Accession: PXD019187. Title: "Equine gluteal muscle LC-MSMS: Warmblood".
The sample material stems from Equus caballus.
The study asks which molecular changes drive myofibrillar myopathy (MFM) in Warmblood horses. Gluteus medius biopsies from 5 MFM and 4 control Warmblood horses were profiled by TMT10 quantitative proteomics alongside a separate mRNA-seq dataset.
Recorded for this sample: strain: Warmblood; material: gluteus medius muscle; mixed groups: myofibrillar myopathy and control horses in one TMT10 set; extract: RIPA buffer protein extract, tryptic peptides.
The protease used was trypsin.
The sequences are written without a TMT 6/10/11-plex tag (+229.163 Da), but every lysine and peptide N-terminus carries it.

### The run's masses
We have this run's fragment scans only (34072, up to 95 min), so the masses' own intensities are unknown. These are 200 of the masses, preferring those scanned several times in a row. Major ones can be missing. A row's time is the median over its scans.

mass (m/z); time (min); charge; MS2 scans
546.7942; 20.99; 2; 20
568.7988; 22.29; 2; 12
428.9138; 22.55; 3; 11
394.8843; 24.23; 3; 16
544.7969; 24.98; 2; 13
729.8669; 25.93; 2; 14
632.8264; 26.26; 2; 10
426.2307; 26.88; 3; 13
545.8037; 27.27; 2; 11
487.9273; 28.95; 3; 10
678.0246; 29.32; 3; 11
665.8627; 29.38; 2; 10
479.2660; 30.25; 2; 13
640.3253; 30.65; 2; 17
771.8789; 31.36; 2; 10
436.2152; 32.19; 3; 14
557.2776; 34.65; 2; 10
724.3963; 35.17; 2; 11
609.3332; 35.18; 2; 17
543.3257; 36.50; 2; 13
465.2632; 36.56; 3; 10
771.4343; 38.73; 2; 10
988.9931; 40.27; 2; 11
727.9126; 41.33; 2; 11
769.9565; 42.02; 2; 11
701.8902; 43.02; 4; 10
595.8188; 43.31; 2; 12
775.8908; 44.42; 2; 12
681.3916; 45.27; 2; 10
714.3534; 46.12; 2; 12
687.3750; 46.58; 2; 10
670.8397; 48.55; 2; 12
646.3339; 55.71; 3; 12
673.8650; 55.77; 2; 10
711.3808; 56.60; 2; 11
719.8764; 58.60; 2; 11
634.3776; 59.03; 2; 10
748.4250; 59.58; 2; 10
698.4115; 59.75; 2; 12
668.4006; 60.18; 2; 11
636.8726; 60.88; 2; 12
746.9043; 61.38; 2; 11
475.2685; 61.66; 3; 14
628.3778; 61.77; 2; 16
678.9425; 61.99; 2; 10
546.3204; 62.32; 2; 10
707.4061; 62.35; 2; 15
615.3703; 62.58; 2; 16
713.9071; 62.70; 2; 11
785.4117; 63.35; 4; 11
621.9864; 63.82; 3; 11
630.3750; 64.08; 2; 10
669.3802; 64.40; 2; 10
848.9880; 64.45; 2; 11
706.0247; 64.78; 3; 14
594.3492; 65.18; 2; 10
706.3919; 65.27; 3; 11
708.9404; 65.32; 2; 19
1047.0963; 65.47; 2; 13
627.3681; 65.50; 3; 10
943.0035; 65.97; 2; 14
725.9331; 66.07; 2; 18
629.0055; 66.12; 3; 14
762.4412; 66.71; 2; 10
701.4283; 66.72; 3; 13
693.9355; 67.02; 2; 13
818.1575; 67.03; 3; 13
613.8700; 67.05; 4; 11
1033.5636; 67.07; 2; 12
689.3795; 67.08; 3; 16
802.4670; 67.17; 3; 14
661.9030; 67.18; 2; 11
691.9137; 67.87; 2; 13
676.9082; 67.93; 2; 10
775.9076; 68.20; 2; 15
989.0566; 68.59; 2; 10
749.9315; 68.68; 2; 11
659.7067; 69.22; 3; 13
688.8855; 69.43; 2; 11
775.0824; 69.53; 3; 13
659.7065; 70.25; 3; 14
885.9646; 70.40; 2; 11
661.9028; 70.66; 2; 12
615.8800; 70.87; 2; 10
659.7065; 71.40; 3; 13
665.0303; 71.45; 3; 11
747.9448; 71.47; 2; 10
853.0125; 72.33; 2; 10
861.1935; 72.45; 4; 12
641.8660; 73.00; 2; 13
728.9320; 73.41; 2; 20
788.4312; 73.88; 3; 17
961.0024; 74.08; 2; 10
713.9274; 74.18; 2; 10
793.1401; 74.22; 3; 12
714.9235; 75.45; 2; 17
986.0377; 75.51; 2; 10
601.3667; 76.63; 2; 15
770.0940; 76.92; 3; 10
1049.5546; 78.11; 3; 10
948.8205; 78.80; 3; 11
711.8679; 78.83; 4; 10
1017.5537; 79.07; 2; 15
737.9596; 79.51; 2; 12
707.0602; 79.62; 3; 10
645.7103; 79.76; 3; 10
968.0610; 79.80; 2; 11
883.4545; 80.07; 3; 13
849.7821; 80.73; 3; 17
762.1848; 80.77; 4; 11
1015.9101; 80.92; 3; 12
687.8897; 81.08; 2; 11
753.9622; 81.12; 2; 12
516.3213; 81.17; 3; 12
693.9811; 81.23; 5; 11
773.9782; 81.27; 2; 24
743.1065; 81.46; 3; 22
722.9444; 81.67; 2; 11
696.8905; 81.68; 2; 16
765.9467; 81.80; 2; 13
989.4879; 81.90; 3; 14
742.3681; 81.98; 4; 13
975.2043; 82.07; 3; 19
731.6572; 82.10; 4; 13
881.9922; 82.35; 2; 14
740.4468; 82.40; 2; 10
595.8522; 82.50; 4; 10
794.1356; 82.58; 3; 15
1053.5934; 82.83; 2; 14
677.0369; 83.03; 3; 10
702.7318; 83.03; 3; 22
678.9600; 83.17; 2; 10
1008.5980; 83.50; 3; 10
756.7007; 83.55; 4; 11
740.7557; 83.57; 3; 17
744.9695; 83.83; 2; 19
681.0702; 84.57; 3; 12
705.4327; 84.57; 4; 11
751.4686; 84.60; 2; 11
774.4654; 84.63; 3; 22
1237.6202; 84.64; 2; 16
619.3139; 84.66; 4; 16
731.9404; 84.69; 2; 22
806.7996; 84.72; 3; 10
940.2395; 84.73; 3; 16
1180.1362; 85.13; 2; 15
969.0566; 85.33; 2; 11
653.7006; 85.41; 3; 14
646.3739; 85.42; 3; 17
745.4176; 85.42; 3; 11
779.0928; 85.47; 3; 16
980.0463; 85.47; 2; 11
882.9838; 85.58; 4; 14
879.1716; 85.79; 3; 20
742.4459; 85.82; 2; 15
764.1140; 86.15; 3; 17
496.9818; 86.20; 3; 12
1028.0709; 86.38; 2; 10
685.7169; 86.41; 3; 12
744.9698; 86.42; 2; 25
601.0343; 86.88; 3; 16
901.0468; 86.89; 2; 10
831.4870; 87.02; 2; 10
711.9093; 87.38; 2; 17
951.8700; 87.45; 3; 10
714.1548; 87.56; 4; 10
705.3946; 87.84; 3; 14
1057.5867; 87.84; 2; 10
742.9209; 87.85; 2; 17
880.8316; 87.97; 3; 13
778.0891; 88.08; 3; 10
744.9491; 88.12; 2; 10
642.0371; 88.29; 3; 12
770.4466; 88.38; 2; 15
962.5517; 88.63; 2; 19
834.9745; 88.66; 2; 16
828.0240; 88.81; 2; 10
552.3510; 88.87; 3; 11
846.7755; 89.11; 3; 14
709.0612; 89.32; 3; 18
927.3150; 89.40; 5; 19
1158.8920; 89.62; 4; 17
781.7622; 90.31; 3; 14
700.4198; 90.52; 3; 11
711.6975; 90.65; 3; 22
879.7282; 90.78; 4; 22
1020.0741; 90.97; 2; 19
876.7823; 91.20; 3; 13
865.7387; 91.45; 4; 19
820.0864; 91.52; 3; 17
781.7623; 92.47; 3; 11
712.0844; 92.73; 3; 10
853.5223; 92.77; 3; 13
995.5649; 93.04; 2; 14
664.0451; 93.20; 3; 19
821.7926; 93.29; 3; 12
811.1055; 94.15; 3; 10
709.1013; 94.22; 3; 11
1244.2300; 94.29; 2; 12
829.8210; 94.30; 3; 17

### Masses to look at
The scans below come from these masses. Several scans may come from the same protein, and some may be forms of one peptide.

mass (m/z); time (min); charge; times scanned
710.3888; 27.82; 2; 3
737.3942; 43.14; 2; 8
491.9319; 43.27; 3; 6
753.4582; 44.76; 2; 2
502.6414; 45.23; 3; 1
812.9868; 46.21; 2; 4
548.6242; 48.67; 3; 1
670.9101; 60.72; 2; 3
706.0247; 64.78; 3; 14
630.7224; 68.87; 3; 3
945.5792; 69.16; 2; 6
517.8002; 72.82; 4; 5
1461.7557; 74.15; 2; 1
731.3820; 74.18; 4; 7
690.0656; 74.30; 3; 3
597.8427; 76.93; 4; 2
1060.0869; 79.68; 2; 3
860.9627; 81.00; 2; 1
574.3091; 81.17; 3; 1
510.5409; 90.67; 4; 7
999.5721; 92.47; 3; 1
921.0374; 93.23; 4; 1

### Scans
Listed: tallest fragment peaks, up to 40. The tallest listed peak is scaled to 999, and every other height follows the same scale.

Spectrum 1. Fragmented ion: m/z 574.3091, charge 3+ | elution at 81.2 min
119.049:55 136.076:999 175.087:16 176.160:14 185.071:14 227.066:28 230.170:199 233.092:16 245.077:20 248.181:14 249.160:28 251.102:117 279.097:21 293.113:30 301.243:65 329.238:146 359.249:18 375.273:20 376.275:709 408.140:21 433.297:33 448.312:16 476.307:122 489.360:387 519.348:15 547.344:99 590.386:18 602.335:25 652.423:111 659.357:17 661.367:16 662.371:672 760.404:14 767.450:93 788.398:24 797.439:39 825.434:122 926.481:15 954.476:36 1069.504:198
Fragment ions:
376.275 y1 +K
489.360 y2 +I
652.423 y3 +Y
767.450 y4 +D
329.238 b1 +V
476.307 b2 +F
547.344 b3 +A
662.371 b4 +D
825.434 b5 +Y
954.476 b6 +E
1069.504 b7 +D
359.249 y1-NH3
301.243 a1
448.312 a2
519.348 a3
797.439 a5
926.481 a6
227.066 int(ED-H2O)
245.077 int(ED)
251.102 int(DY-CO)
279.097 int(DY)
293.113 int(YE)
408.140 int(DYE)
136.076 immonium Y
230.170 whole tag
First choice: VFADYEDYIK
Confidence: 0.99
Other contenders: none

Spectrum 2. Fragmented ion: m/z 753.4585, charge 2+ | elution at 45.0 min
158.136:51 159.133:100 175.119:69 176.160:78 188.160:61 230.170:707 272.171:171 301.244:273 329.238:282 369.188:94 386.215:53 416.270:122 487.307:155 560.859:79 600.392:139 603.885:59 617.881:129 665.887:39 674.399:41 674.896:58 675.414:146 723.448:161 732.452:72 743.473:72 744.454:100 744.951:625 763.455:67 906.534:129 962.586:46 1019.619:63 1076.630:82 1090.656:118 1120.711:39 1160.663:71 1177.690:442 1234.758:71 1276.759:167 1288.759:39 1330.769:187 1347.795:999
Fragment ions:
175.119 y1 +R
272.171 y2 +P
386.215 y3 +N
743.473 y4 +K
906.534 y5 +Y
1019.619 y6 +L
1090.656 y7 +A
1177.690 y8 +S
329.238 b1 +V
416.270 b2 +S
487.307 b3 +A
600.392 b4 +L
763.455 b5 +Y
1120.711 b6 +K
560.859 b6 2+
1234.758 b7 +N
617.881 b7 2+
369.188 y3-NH3
1160.663 y8-NH3
301.244 a1
744.454 precursor-H2O 2+
744.951 precursor-NH3 2+
230.170 whole tag
First choice: VSALYKNPR
Confidence: 0.99
Other contenders: none

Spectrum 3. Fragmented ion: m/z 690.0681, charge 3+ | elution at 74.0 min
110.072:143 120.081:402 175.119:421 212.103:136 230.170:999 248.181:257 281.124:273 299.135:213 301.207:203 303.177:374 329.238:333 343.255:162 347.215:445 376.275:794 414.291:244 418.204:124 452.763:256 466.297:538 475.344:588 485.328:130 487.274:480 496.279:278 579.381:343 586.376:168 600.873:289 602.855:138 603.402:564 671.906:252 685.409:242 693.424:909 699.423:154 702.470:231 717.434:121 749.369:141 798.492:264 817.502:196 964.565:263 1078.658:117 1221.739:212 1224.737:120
Fragment ions:
376.275 y1 +K
475.344 y2 +V
603.402 y3 +Q
702.470 y4 +V
817.502 y5 +D
964.565 y6 +F
329.238 b1 +V
466.297 b2 +H
579.381 b3 +I
693.424 b4 +N
347.215 b4 2+
452.763 b6 2+ +PN
496.279 b7 2+ +S
586.376 y3-NH3
487.274 b7-H2O 2+
212.103 int(NP)
281.124 int(PNS-H2O)
299.135 int(PNS)
110.072 immonium H
120.081 immonium F
230.170 whole tag
First choice: VHINPNSLFDVQVK
Confidence: 0.99
Other contenders: none

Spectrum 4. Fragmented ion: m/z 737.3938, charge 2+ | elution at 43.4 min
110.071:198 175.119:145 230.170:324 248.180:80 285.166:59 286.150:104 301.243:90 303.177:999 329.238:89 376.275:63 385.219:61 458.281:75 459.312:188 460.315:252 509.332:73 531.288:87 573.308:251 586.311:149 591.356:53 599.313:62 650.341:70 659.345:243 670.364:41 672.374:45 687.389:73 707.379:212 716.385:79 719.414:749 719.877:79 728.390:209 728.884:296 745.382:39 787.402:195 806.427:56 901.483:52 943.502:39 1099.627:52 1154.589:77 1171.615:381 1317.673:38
Fragment ions:
175.119 y1 +R
303.177 y2 +Q
531.288 y4 +LD
687.389 y5 +R
901.483 y7 +VD
329.238 b1 +V
458.281 b2 +E
573.308 b3 +D
672.374 b4 +V
787.402 b5 +D
943.502 b6 +R
1171.615 b8 +LD
586.311 b8 2+
650.341 b9 2+ +Q
285.166 y2-H2O
286.150 y2-NH3
670.364 y5-NH3
1154.589 b8-NH3
301.243 a1
728.390 precursor-H2O 2+
728.884 precursor-NH3 2+
385.219 int(DRL)
230.170 whole tag
First choice: VEDVDRLDQR
Confidence: 0.99
Other contenders: none

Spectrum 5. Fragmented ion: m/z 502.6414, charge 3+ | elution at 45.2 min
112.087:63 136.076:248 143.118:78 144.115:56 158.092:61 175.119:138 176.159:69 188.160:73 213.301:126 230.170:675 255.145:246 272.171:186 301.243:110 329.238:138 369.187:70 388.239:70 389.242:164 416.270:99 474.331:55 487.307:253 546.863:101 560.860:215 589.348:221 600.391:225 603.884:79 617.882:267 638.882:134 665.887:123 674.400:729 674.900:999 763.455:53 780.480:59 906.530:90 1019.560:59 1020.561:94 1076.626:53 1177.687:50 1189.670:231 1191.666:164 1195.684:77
The same neutral mass as scan 2, at another charge and at about the same time. Recurring here: scan 2's b4, b5, b6 2+, b7 2+, y1, y2, y5 and y8.
Fragment ions:
175.119 y1 +R
272.171 y2 +P
906.530 y5 +YKN
1177.687 y8 +SAL
589.348 y8 2+
329.238 b1 +V
416.270 b2 +S
487.307 b3 +A
600.391 b4 +L
763.455 b5 +Y
560.860 b6 2+ +K
617.882 b7 2+ +N
158.092 y1-NH3
255.145 y2-NH3
369.187 y3-NH3
301.243 a1
112.087 immonium R-NH3
136.076 immonium Y
230.170 whole tag
First choice: VSALYKNPR
Confidence: 0.99
Other contenders: none

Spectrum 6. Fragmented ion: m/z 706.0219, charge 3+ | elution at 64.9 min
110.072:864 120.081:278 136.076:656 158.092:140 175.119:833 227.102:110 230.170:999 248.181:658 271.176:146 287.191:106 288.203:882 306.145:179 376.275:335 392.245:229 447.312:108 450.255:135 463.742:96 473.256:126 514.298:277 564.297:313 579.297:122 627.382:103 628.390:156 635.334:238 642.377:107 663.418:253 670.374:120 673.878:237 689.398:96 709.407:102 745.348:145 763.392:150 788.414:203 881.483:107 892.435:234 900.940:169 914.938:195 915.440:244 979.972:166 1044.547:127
Fragment ions:
175.119 y1 +R
288.203 y2 +L
514.298 y4 +PE
627.382 y5 +I
392.245 y6 2+ +R
915.440 y14 2+
287.191 b1 +G
450.255 b2 +Y
564.297 b3 +N
635.334 b4 +A
763.392 b5 +Q
892.435 b6 +E
745.348 b10 2+
914.938 b13 2+ +IPE
158.092 y1-NH3
271.176 y2-NH3
881.483 y7-NH3
1044.547 y8-NH3
227.102 int(PE)
136.076 immonium Y
230.170 whole tag
First choice: GYNAQEYYDRIPELR
Confidence: 0.99
Other contenders: none

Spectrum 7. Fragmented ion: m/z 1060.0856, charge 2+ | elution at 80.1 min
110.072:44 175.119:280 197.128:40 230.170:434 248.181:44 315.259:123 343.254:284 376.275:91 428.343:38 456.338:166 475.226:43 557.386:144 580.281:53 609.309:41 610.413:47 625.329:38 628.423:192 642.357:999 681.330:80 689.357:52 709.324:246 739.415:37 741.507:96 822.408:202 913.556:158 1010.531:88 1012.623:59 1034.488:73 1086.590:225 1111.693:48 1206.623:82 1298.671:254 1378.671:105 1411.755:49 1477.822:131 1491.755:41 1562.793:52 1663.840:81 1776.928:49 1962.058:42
Fragment ions:
175.119 y1 +R
642.357 y6
1206.623 y11
1378.671 y13 +GD
1491.755 y14 +I
1562.793 y15 +A
1663.840 y16 +T
1776.928 y17 +I
343.254 b1 +L
456.338 b2 +I
557.386 b3 +T
628.423 b4 +A
741.507 b5 +I
913.556 b7 +GD
1012.623 b8 +V
1111.693 b9 +V
1477.822 b12 +NHD
739.415 b12 2+
625.329 y6-NH3
681.330 y13-NH3 2+
610.413 b4-H2O
315.259 a1
428.343 a2
197.128 int(PV)
110.072 immonium H
230.170 whole tag
First choice: LITAIGDVVNHDPVVGDR
Confidence: 0.99
Other contenders: none

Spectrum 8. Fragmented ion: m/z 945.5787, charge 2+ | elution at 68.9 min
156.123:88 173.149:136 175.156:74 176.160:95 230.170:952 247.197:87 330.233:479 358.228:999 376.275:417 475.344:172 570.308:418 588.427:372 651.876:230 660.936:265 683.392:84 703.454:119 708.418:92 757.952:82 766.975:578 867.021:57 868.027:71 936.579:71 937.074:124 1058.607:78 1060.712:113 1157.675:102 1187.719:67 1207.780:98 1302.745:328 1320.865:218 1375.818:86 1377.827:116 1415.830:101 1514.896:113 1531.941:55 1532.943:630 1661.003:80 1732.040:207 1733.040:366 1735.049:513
Fragment ions:
376.275 y1 +K
475.344 y2 +V
588.427 y3 +I
703.454 y4 +D
1060.712 y5 +K
1207.780 y6 +F
1320.865 y7 +L
660.936 y7 2+
1532.943 y9 +PD
766.975 y9 2+
358.228 b1 +Q
570.308 b3 +PD
683.392 b4 +L
1187.719 b6 +FK
1302.745 b7 +D
651.876 b7 2+
1415.830 b8 +I
708.418 b8 2+
1514.896 b9 +V
757.952 b9 2+
330.233 a1
936.579 precursor-H2O 2+
937.074 precursor-NH3 2+
230.170 whole tag
First choice: QPDLFKDIVK
Confidence: 0.99
Other contenders: none

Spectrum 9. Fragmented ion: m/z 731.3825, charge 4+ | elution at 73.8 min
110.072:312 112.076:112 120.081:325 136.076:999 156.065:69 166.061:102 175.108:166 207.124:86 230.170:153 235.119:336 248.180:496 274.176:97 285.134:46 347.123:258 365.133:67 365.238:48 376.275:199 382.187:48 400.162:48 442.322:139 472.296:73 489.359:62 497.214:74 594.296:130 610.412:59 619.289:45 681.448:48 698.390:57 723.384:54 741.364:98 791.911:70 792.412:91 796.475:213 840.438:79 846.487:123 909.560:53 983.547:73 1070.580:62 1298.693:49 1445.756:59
Fragment ions:
376.275 y1 +K
442.322 b2 +VI
610.412 b4 +PA
681.448 b5 +A
796.475 b6 +D
909.560 b7 +L
230.170 whole tag
First choice: VIPAADLSEQISTAGTEASGTGNM[+15.9949]K
Confidence: 0.85
Other contenders: something else 0.15

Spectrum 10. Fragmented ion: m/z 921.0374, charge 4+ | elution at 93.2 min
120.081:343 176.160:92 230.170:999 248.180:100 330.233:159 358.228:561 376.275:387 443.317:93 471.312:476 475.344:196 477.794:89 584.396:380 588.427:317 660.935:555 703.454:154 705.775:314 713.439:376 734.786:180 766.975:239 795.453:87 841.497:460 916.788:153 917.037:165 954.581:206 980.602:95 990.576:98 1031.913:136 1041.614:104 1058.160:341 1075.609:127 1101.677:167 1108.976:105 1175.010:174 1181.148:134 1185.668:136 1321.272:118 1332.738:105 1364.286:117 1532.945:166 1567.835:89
Compared with scan 8, this peptide measures about 1790.98 Da heavier. Recurring here: that scan's b1, y1, y2, y3, y4, y7 2+, y9 and y9 2+.
Fragment ions:
376.275 y1 +K
475.344 y2 +V
588.427 y3 +I
703.454 y4 +D
660.935 y7 2+ +LFK
1532.945 y9 +PD
766.975 y9 2+
1058.160 y12 2+ +PKQ
705.775 y12 3+
1101.677 y13 2+ +S
734.786 y13 3+
1364.286 y18 2+
358.228 b1 +Q
471.312 b2 +I
584.396 b3 +I
713.439 b4 +E
841.497 b5 +Q
954.581 b6 +L
1041.614 b7 +S
1185.668 b9 +SG
1332.738 b10 +F
1181.148 b17 2+
1031.913 b21 3+
330.233 a1
443.317 a2
916.788 precursor-NH3 4+
795.453 int(PKQPD)
120.081 immonium F
230.170 whole tag
917.037 precursor-NH3 4+ isotope
First choice: QIIEQLSSGFFSPKQPDLFKDIVK
Confidence: 0.99
Other contenders: none

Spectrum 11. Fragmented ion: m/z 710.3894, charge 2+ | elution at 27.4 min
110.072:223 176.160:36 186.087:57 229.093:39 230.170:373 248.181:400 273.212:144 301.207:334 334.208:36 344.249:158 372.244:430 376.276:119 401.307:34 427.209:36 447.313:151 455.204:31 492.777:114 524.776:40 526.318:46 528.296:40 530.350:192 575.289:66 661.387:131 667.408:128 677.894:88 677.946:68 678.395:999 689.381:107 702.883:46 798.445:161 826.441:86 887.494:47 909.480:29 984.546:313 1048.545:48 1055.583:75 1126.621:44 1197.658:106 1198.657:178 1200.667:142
Fragment ions:
376.276 y1 +K
447.313 y2 +A
1048.545 y7
524.776 y7 2+
301.207 b1 +A
372.244 b2 +A
526.318 b4 +PG
689.381 b5 +Y
826.441 b6 +H
530.350 y3-CH4SO
667.408 y4-CH4SO
887.494 y6-CH4SO
984.546 y7-CH4SO
492.777 y7-CH4SO 2+
1055.583 y8-CH4SO
909.480 b7-CH4SO
273.212 a1
344.249 a2
661.387 a5
798.445 a6
678.395 precursor-CH4SO 2+
455.204 int(PGYH)
110.072 immonium H
230.170 whole tag
First choice: AAPGYHM[+15.9949]AK
Confidence: 0.99
Other contenders: none

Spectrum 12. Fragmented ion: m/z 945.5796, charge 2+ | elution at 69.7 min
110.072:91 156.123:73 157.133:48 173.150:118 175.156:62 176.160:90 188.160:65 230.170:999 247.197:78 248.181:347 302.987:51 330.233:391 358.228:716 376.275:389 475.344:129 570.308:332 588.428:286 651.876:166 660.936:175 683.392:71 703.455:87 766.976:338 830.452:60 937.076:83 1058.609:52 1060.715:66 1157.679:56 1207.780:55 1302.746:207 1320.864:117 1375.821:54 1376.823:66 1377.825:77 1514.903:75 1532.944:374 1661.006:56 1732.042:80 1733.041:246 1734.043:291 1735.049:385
Same precursor as scan 8. The peaks in common include that scan's y3, y4, y5, y6, y7, y7 2+, y9 and y9 2+.
Fragment ions:
376.275 y1 +K
475.344 y2 +V
588.428 y3 +I
703.455 y4 +D
1060.715 y5 +K
1207.780 y6 +F
1320.864 y7 +L
660.936 y7 2+
1532.944 y9 +PD
766.976 y9 2+
358.228 b1 +Q
570.308 b3 +PD
683.392 b4 +L
830.452 b5 +F
1302.746 b7 +KD
651.876 b7 2+
1514.903 b9 +IV
330.233 a1
937.076 precursor-NH3 2+
230.170 whole tag
First choice: QPDLFKDIVK
Confidence: 0.99
Other contenders: none

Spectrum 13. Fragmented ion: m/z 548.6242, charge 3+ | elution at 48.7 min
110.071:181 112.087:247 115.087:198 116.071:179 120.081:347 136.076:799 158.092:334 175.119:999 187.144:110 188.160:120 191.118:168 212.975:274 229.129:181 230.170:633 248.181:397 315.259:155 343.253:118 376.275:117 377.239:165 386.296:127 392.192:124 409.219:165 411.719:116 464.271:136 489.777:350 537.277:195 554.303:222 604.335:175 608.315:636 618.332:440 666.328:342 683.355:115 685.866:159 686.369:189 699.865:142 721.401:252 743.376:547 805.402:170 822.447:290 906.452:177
Fragment ions:
175.119 y1 +R
409.219 y3 +YA
537.277 y4 +Q
608.315 y5 +A
721.401 y6 +I
489.777 y8 2+ +RT
377.239 b1 +F
464.271 b2 +S
666.328 b4 +SD
411.719 b5 2+ +R
554.303 b8 2+ +TIA
618.332 b9 2+ +Q
699.865 b10 2+ +Y
158.092 y1-NH3
229.129 y2-NH3
392.192 y3-NH3
805.402 b5-NH3
906.452 b6-NH3
112.087 immonium R-NH3
120.081 immonium F
136.076 immonium Y
230.170 whole tag
First choice: FSSDRTIAQYAR
Confidence: 0.99
Other contenders: none

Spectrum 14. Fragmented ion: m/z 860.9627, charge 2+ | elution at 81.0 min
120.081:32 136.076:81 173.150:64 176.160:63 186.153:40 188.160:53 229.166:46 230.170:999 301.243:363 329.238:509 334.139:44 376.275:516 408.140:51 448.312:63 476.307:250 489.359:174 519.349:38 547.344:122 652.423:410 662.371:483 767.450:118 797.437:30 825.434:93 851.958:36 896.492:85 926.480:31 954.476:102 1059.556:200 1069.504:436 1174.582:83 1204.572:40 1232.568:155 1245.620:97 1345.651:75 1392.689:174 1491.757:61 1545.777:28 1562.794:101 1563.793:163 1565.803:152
The same neutral mass as scan 1, in a different charge state and at about the same time. Recurring here: that scan's b4, b5, b6, b7, y1, y2, y3 and y4.
Fragment ions:
376.275 y1 +K
489.359 y2 +I
652.423 y3 +Y
767.450 y4 +D
896.492 y5 +E
1059.556 y6 +Y
1174.582 y7 +D
1245.620 y8 +A
1392.689 y9 +F
329.238 b1 +V
476.307 b2 +F
547.344 b3 +A
662.371 b4 +D
825.434 b5 +Y
954.476 b6 +E
1069.504 b7 +D
1232.568 b8 +Y
1345.651 b9 +I
301.243 a1
448.312 a2
519.349 a3
797.437 a5
926.480 a6
1204.572 a8
851.958 precursor-H2O 2+
334.139 int(FAD)
408.140 int(DYE)
120.081 immonium F
136.076 immonium Y
230.170 whole tag
First choice: VFADYEDYIK
Confidence: 0.99
Other contenders: none

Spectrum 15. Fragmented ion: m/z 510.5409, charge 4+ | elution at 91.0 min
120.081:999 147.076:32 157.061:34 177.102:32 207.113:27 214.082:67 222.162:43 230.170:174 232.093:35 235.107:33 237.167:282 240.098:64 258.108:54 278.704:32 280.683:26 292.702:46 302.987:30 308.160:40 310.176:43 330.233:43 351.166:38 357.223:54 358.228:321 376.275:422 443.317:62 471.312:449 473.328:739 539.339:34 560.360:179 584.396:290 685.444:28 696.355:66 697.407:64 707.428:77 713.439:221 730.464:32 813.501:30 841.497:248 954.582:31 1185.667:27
Against scan 10, the neutral mass is about 1641.99 Da lighter. Recurring here: scan 10's b1, b2, b3, b4, b5, b6, b9 and y1. Moved by the same mass, divided by the ion's charge: scan 10's y12 2+ to 237.167 (y2 2+ here), y13 2+ to 280.683 (y3 2+ here).
Fragment ions:
376.275 y1 +K
473.328 y2 +P
237.167 y2 2+
560.360 y3 +S
280.683 y3 2+
707.428 y4 +F
358.228 b1 +Q
471.312 b2 +I
584.396 b3 +I
713.439 b4 +E
841.497 b5 +Q
954.582 b6 +L
1185.667 b9 +SSG
330.233 a1
443.317 a2
685.444 a4
813.501 a5
207.113 int(FS-CO)
214.082 int(SSG-H2O)
232.093 int(SSG)
235.107 int(FS)
240.098 int(EQ-H2O)
258.108 int(EQ)
120.081 immonium F
230.170 whole tag
First choice: QIIEQLSSGFFSPK
Confidence: 0.99
Other contenders: none

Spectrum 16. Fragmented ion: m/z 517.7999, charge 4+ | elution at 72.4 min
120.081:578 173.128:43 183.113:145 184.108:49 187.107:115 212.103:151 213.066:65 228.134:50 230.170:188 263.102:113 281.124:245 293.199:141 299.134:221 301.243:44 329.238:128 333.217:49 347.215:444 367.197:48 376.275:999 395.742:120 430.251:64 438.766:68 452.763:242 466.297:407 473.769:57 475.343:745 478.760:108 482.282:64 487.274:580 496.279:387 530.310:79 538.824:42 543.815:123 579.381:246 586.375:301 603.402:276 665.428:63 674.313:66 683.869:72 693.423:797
The same neutral mass as scan 3, at another charge, but 2 min earlier. Recurring here: that scan's b3, b4, b4 2+, b6 2+, b7 2+, y1, y2 and y3.
Fragment ions:
376.275 y1 +K
475.343 y2 +V
603.402 y3 +Q
329.238 b1 +V
466.297 b2 +H
579.381 b3 +I
693.423 b4 +N
347.215 b4 2+
395.742 b5 2+ +P
452.763 b6 2+ +N
496.279 b7 2+ +S
683.869 b10 2+ +LFD
586.375 y3-NH3
487.274 b7-H2O 2+
543.815 b8-H2O 2+
301.243 a1
665.428 a4
184.108 int(NP-CO)
212.103 int(NP)
228.134 int(IN)
263.102 int(FD)
281.124 int(PNS-H2O)
299.134 int(PNS)
674.313 int(PNSLFD)
120.081 immonium F
230.170 whole tag
First choice: VHINPNSLFDVQVK
Confidence: 0.99
Other contenders: none

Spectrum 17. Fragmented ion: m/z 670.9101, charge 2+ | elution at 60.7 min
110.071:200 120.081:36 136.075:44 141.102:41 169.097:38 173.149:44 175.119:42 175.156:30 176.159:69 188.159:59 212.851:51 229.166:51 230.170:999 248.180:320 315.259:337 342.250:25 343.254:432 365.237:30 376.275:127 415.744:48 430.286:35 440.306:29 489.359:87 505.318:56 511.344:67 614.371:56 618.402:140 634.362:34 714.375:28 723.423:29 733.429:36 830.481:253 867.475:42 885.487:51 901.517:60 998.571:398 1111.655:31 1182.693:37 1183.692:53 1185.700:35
Fragment ions:
489.359 y2 +KI
618.402 y3 +E
733.429 y4 +D
830.481 y5 +P
415.744 y5 2+
901.517 y6 +A
998.571 y7 +P
343.254 b1 +L
440.306 b2 +P
511.344 b3 +A
723.423 b5 +PD
315.259 a1
141.102 int(PA-CO)
169.097 int(PA)
867.475 int(PAPDEK)
230.170 whole tag
First choice: LPAPDEKI
Confidence: 0.99
Other contenders: none

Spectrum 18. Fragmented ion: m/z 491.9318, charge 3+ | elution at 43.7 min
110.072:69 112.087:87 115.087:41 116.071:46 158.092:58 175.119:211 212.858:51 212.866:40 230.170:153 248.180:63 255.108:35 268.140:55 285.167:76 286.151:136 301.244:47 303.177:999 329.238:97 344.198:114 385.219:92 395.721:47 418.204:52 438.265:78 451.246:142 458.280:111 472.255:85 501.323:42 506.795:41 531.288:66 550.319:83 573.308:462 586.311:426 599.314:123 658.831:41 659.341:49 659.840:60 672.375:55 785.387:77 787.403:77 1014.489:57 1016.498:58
The same neutral mass as scan 4, at another charge and at about the same time. Shared peaks include scan 4's b2, b3, b4, b5, b8 2+, y1, y2 and y4.
Fragment ions:
175.119 y1 +R
303.177 y2 +Q
418.204 y3 +D
531.288 y4 +L
344.198 y5 2+ +R
451.246 y7 2+ +VD
329.238 b1 +V
458.280 b2 +E
573.308 b3 +D
672.375 b4 +V
787.403 b5 +D
472.255 b6 2+ +R
586.311 b8 2+ +LD
158.092 y1-NH3
285.167 y2-H2O
286.151 y2-NH3
785.387 y6-NH3
301.244 a1
385.219 int(DRL)
112.087 immonium R-NH3
230.170 whole tag
First choice: VEDVDRLDQR
Confidence: 0.99
Other contenders: none

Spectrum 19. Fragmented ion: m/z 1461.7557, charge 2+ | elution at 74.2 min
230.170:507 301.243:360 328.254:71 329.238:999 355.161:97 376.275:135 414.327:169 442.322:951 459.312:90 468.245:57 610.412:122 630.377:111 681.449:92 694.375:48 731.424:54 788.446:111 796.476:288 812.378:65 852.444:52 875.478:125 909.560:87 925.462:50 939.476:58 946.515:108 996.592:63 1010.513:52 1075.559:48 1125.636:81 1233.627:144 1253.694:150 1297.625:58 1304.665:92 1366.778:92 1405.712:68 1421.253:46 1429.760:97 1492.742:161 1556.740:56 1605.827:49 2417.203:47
Same neutral mass as scan 9, in a different charge state and at about the same time. Shared peaks include that scan's b2, b4, b5, b6, b7 and y1.
Fragment ions:
376.275 y1 +K
694.375 y4 +GNM[+15.9949]
852.444 y6 +GT
939.476 y7 +S
1010.513 y8 +A
1297.625 y11 +GTE
1556.740 y14 +STA
329.238 b1 +V
442.322 b2 +I
610.412 b4 +PA
681.449 b5 +A
796.476 b6 +D
909.560 b7 +L
996.592 b8 +S
1125.636 b9 +E
1253.694 b10 +Q
1366.778 b11 +I
459.312 y2-CH4SO
630.377 y4-CH4SO
731.424 y5-CH4SO
788.446 y6-CH4SO
875.478 y7-CH4SO
946.515 y8-CH4SO
1075.559 y9-CH4SO
1233.627 y11-CH4SO
1304.665 y12-CH4SO
1405.712 y13-CH4SO
1492.742 y14-CH4SO
1605.827 y15-CH4SO
2417.203 y23-CH4SO
301.243 a1
414.327 a2
1429.760 precursor-CH4SO 2+
355.161 int(PAAD)
468.245 int(PAADL)
230.170 whole tag
First choice: VIPAADLSEQISTAGTEASGTGNM[+15.9949]K
Confidence: 0.99
Other contenders: none

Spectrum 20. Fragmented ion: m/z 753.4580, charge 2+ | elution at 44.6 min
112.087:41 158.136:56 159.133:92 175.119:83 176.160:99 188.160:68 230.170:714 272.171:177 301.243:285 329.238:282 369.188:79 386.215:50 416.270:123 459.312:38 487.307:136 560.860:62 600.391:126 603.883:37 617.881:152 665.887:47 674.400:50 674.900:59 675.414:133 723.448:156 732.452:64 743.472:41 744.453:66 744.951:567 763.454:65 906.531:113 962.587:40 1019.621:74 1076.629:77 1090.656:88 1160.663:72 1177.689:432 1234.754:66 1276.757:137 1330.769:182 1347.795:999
Same neutral mass as scan 5, at another charge. The peaks in common include scan 5's b4, b5, b6 2+, b7 2+, y1, y2, y5 and y8.
Fragment ions:
175.119 y1 +R
272.171 y2 +P
386.215 y3 +N
743.472 y4 +K
906.531 y5 +Y
1019.621 y6 +L
1090.656 y7 +A
1177.689 y8 +S
329.238 b1 +V
416.270 b2 +S
487.307 b3 +A
600.391 b4 +L
763.454 b5 +Y
560.860 b6 2+ +K
1234.754 b7 +N
617.881 b7 2+
369.188 y3-NH3
1160.663 y8-NH3
301.243 a1
459.312 a3
744.453 precursor-H2O 2+
744.951 precursor-NH3 2+
112.087 immonium R-NH3
230.170 whole tag
First choice: VSALYKNPR
Confidence: 0.99
Other contenders: none

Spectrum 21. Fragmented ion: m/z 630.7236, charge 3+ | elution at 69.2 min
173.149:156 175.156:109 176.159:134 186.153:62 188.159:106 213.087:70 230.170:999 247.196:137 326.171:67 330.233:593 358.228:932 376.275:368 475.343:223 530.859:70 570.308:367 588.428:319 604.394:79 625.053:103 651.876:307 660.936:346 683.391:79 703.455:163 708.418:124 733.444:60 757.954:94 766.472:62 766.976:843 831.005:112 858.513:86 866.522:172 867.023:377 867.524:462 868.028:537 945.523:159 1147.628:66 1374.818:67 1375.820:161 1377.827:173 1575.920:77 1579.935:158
Same neutral mass as scan 12, at another charge. The peaks in common include that scan's b4, b7 2+, y1, y2, y3, y4, y7 2+ and y9 2+.
Fragment ions:
376.275 y1 +K
475.343 y2 +V
588.428 y3 +I
703.455 y4 +D
530.859 y5 2+ +K
604.394 y6 2+ +F
660.936 y7 2+ +L
766.976 y9 2+ +PD
358.228 b1 +Q
570.308 b3 +PD
683.391 b4 +L
651.876 b7 2+ +FKD
708.418 b8 2+ +I
757.954 b9 2+ +V
330.233 a1
625.053 precursor-NH3 3+
213.087 int(PD)
326.171 int(PDL)
733.444 int(DLFK)
945.523 int(PDLFKD)
230.170 whole tag
First choice: QPDLFKDIVK
Confidence: 0.99
Other contenders: none

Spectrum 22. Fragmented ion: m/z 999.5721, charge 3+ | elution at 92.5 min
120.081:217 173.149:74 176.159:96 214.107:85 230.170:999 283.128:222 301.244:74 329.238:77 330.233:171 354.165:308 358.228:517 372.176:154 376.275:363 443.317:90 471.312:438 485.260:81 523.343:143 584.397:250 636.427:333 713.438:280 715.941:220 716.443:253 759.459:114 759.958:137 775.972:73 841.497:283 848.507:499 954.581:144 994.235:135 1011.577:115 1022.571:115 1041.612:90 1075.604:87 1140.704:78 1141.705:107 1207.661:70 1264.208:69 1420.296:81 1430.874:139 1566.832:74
Compared with scan 10, this peptide measures about 684.43 Da lighter. The peaks in common include that scan's b1, b2, b3, b4, b5, b6, b7 and y1. Shifted by that mass, divided by the ion's charge: scan 10's y9 to 848.507 (y5 here), y12 2+ to 715.941 (y8 2+ here), y13 2+ to 759.459 (y9 2+ here).
Fragment ions:
376.275 y1 +K
523.343 y2 +F
636.427 y3 +L
848.507 y5 +PD
1430.874 y8 +PKQ
715.941 y8 2+
759.459 y9 2+ +S
358.228 b1 +Q
471.312 b2 +I
584.397 b3 +I
713.438 b4 +E
841.497 b5 +Q
954.581 b6 +L
1041.612 b7 +S
1566.832 b12
330.233 a1
443.317 a2
120.081 immonium F
230.170 whole tag
716.443 y8 2+ isotope
759.958 y9 2+ isotope
First choice: QIIEQLSSGFFSPKQPDLFK
Confidence: 0.99
Other contenders: none

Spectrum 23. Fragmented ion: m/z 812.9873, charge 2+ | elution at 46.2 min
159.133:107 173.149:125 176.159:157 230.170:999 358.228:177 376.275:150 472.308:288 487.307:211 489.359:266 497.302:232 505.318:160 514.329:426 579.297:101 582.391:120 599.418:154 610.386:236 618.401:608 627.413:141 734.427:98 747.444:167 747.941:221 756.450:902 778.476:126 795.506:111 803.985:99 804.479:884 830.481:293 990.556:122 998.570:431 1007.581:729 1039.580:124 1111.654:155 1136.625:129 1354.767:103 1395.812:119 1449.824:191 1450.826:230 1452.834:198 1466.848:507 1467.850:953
Against scan 17, the neutral mass is about 284.15 Da heavier. Recurring here: that scan's y2, y3, y5 and y7. Shifted by that mass: scan 17's b1 to 627.413 (b3 here), b3 to 795.506 (b5 here), b5 to 1007.581 (b7 here).
Fragment ions:
489.359 y2 +KI
618.401 y3 +E
830.481 y5 +PD
998.570 y7 +PA
1111.654 y8 +L
358.228 b1 +Q
514.329 b2 +R
627.413 b3 +L
795.506 b5 +PA
1007.581 b7 +PD
1136.625 b8 +E
747.444 b9 2+ +K
497.302 b2-NH3
610.386 b3-NH3
778.476 b5-NH3
990.556 b7-NH3
599.418 a3
803.985 precursor-H2O 2+
804.479 precursor-NH3 2+
487.307 int(EK)
230.170 whole tag
747.941 b9 2+ isotope
First choice: QRLPAPDEKI
Confidence: 0.99
Other contenders: none

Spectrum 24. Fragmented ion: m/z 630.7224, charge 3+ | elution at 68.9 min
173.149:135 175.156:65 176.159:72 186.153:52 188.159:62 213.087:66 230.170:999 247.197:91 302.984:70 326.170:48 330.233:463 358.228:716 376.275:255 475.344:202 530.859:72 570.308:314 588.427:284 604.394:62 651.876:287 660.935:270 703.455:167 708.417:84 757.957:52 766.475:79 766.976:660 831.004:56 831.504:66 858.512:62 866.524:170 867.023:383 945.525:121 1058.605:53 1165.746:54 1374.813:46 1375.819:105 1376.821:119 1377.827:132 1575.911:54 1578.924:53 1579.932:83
Same neutral mass as scan 12, at another charge. Recurring here: scan 12's b3, b7 2+, y1, y2, y3, y4, y7 2+ and y9 2+.
Fragment ions:
376.275 y1 +K
475.344 y2 +V
588.427 y3 +I
703.455 y4 +D
530.859 y5 2+ +K
604.394 y6 2+ +F
660.935 y7 2+ +L
766.976 y9 2+ +PD
358.228 b1 +Q
570.308 b3 +PD
651.876 b7 2+
708.417 b8 2+ +I
757.957 b9 2+ +V
330.233 a1
213.087 int(PD)
326.170 int(PDL)
945.525 int(PDLFKD)
230.170 whole tag
First choice: QPDLFKDIVK
Confidence: 0.99
Other contenders: none

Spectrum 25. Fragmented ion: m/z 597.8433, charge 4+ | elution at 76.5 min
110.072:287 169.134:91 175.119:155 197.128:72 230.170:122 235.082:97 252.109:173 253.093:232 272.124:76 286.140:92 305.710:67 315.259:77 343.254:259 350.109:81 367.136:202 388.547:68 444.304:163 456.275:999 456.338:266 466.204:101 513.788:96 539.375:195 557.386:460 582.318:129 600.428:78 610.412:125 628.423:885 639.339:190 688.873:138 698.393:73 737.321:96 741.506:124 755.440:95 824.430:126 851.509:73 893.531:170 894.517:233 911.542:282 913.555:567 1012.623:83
Relative to scan 7, this peptide measures about 269.19 Da heavier. Shared peaks include scan 7's b1, b2, b3, b4, b5, b7, b8 and y1. Moved by the same mass: that scan's y6 to 911.542 (y8 here).
Fragment ions:
175.119 y1 +R
444.304 y3 +RL
911.542 y8
456.275 y8 2+
513.788 y9 2+ +D
582.318 y10 2+ +H
388.547 y10 3+
639.339 y11 2+ +N
688.873 y12 2+ +V
824.430 y15 2+ +GDV
343.254 b1 +L
456.338 b2 +I
557.386 b3 +T
628.423 b4 +A
741.506 b5 +I
913.555 b7 +GD
1012.623 b8 +V
698.393 y6-NH3
893.531 y8-H2O
894.517 y8-NH3
539.375 b3-H2O
610.412 b4-H2O
315.259 a1
600.428 a4
169.134 int(PV-CO)
197.128 int(PV)
252.109 int(NH)
253.093 int(HD)
272.124 int(GDV)
286.140 int(IGD)
367.136 int(NHD)
466.204 int(VNHD)
110.072 immonium H
230.170 whole tag
First choice: LITAIGDVVNHDPVVGDRLR
Confidence: 0.99
Other contenders: none

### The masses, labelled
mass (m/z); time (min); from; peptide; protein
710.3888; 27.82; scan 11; AAPGYHM[+15.9949]AK; PYGM
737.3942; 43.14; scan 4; VEDVDRLDQR; PYGM
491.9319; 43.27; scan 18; VEDVDRLDQR; PYGM
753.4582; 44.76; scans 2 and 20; VSALYKNPR; PYGM
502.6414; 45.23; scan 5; VSALYKNPR; PYGM
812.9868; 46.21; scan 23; QRLPAPDEKI; PYGM
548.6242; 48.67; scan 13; FSSDRTIAQYAR; PYGM
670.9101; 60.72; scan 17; LPAPDEKI; PYGM
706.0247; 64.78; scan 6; GYNAQEYYDRIPELR; PYGM
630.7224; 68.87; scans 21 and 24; QPDLFKDIVK; PYGM
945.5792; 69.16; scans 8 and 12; QPDLFKDIVK; PYGM
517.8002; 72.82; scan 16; VHINPNSLFDVQVK; PYGM
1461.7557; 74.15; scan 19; VIPAADLSEQISTAGTEASGTGNM[+15.9949]K; PYGM
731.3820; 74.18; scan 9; VIPAADLSEQISTAGTEASGTGNM[+15.9949]K; PYGM
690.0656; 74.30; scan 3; VHINPNSLFDVQVK; PYGM
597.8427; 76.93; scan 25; LITAIGDVVNHDPVVGDRLR; PYGM
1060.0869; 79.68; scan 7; LITAIGDVVNHDPVVGDR; PYGM
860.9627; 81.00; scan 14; VFADYEDYIK; PYGM
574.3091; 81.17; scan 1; VFADYEDYIK; PYGM
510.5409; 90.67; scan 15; QIIEQLSSGFFSPK; PYGM
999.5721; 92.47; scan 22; QIIEQLSSGFFSPKQPDLFK; PYGM
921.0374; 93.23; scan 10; QIIEQLSSGFFSPKQPDLFKDIVK; PYGM

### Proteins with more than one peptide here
- Scans 1, 2, 3, 4, 5, 6, 7, 8, 9, 10, 11, 12, 13, 14, 15, 16, 17, 18, 19, 20, 21, 22, 23, 24 and 25: 16 peptides of Alpha-1,4 glucan phosphorylase (PYGM, B9A9U9). These scans cover residues 556-569, 610-618, 623-642, 657-681, 716-764, 774-783, 788-796, 812-823 and 833-842 of its 842 residues.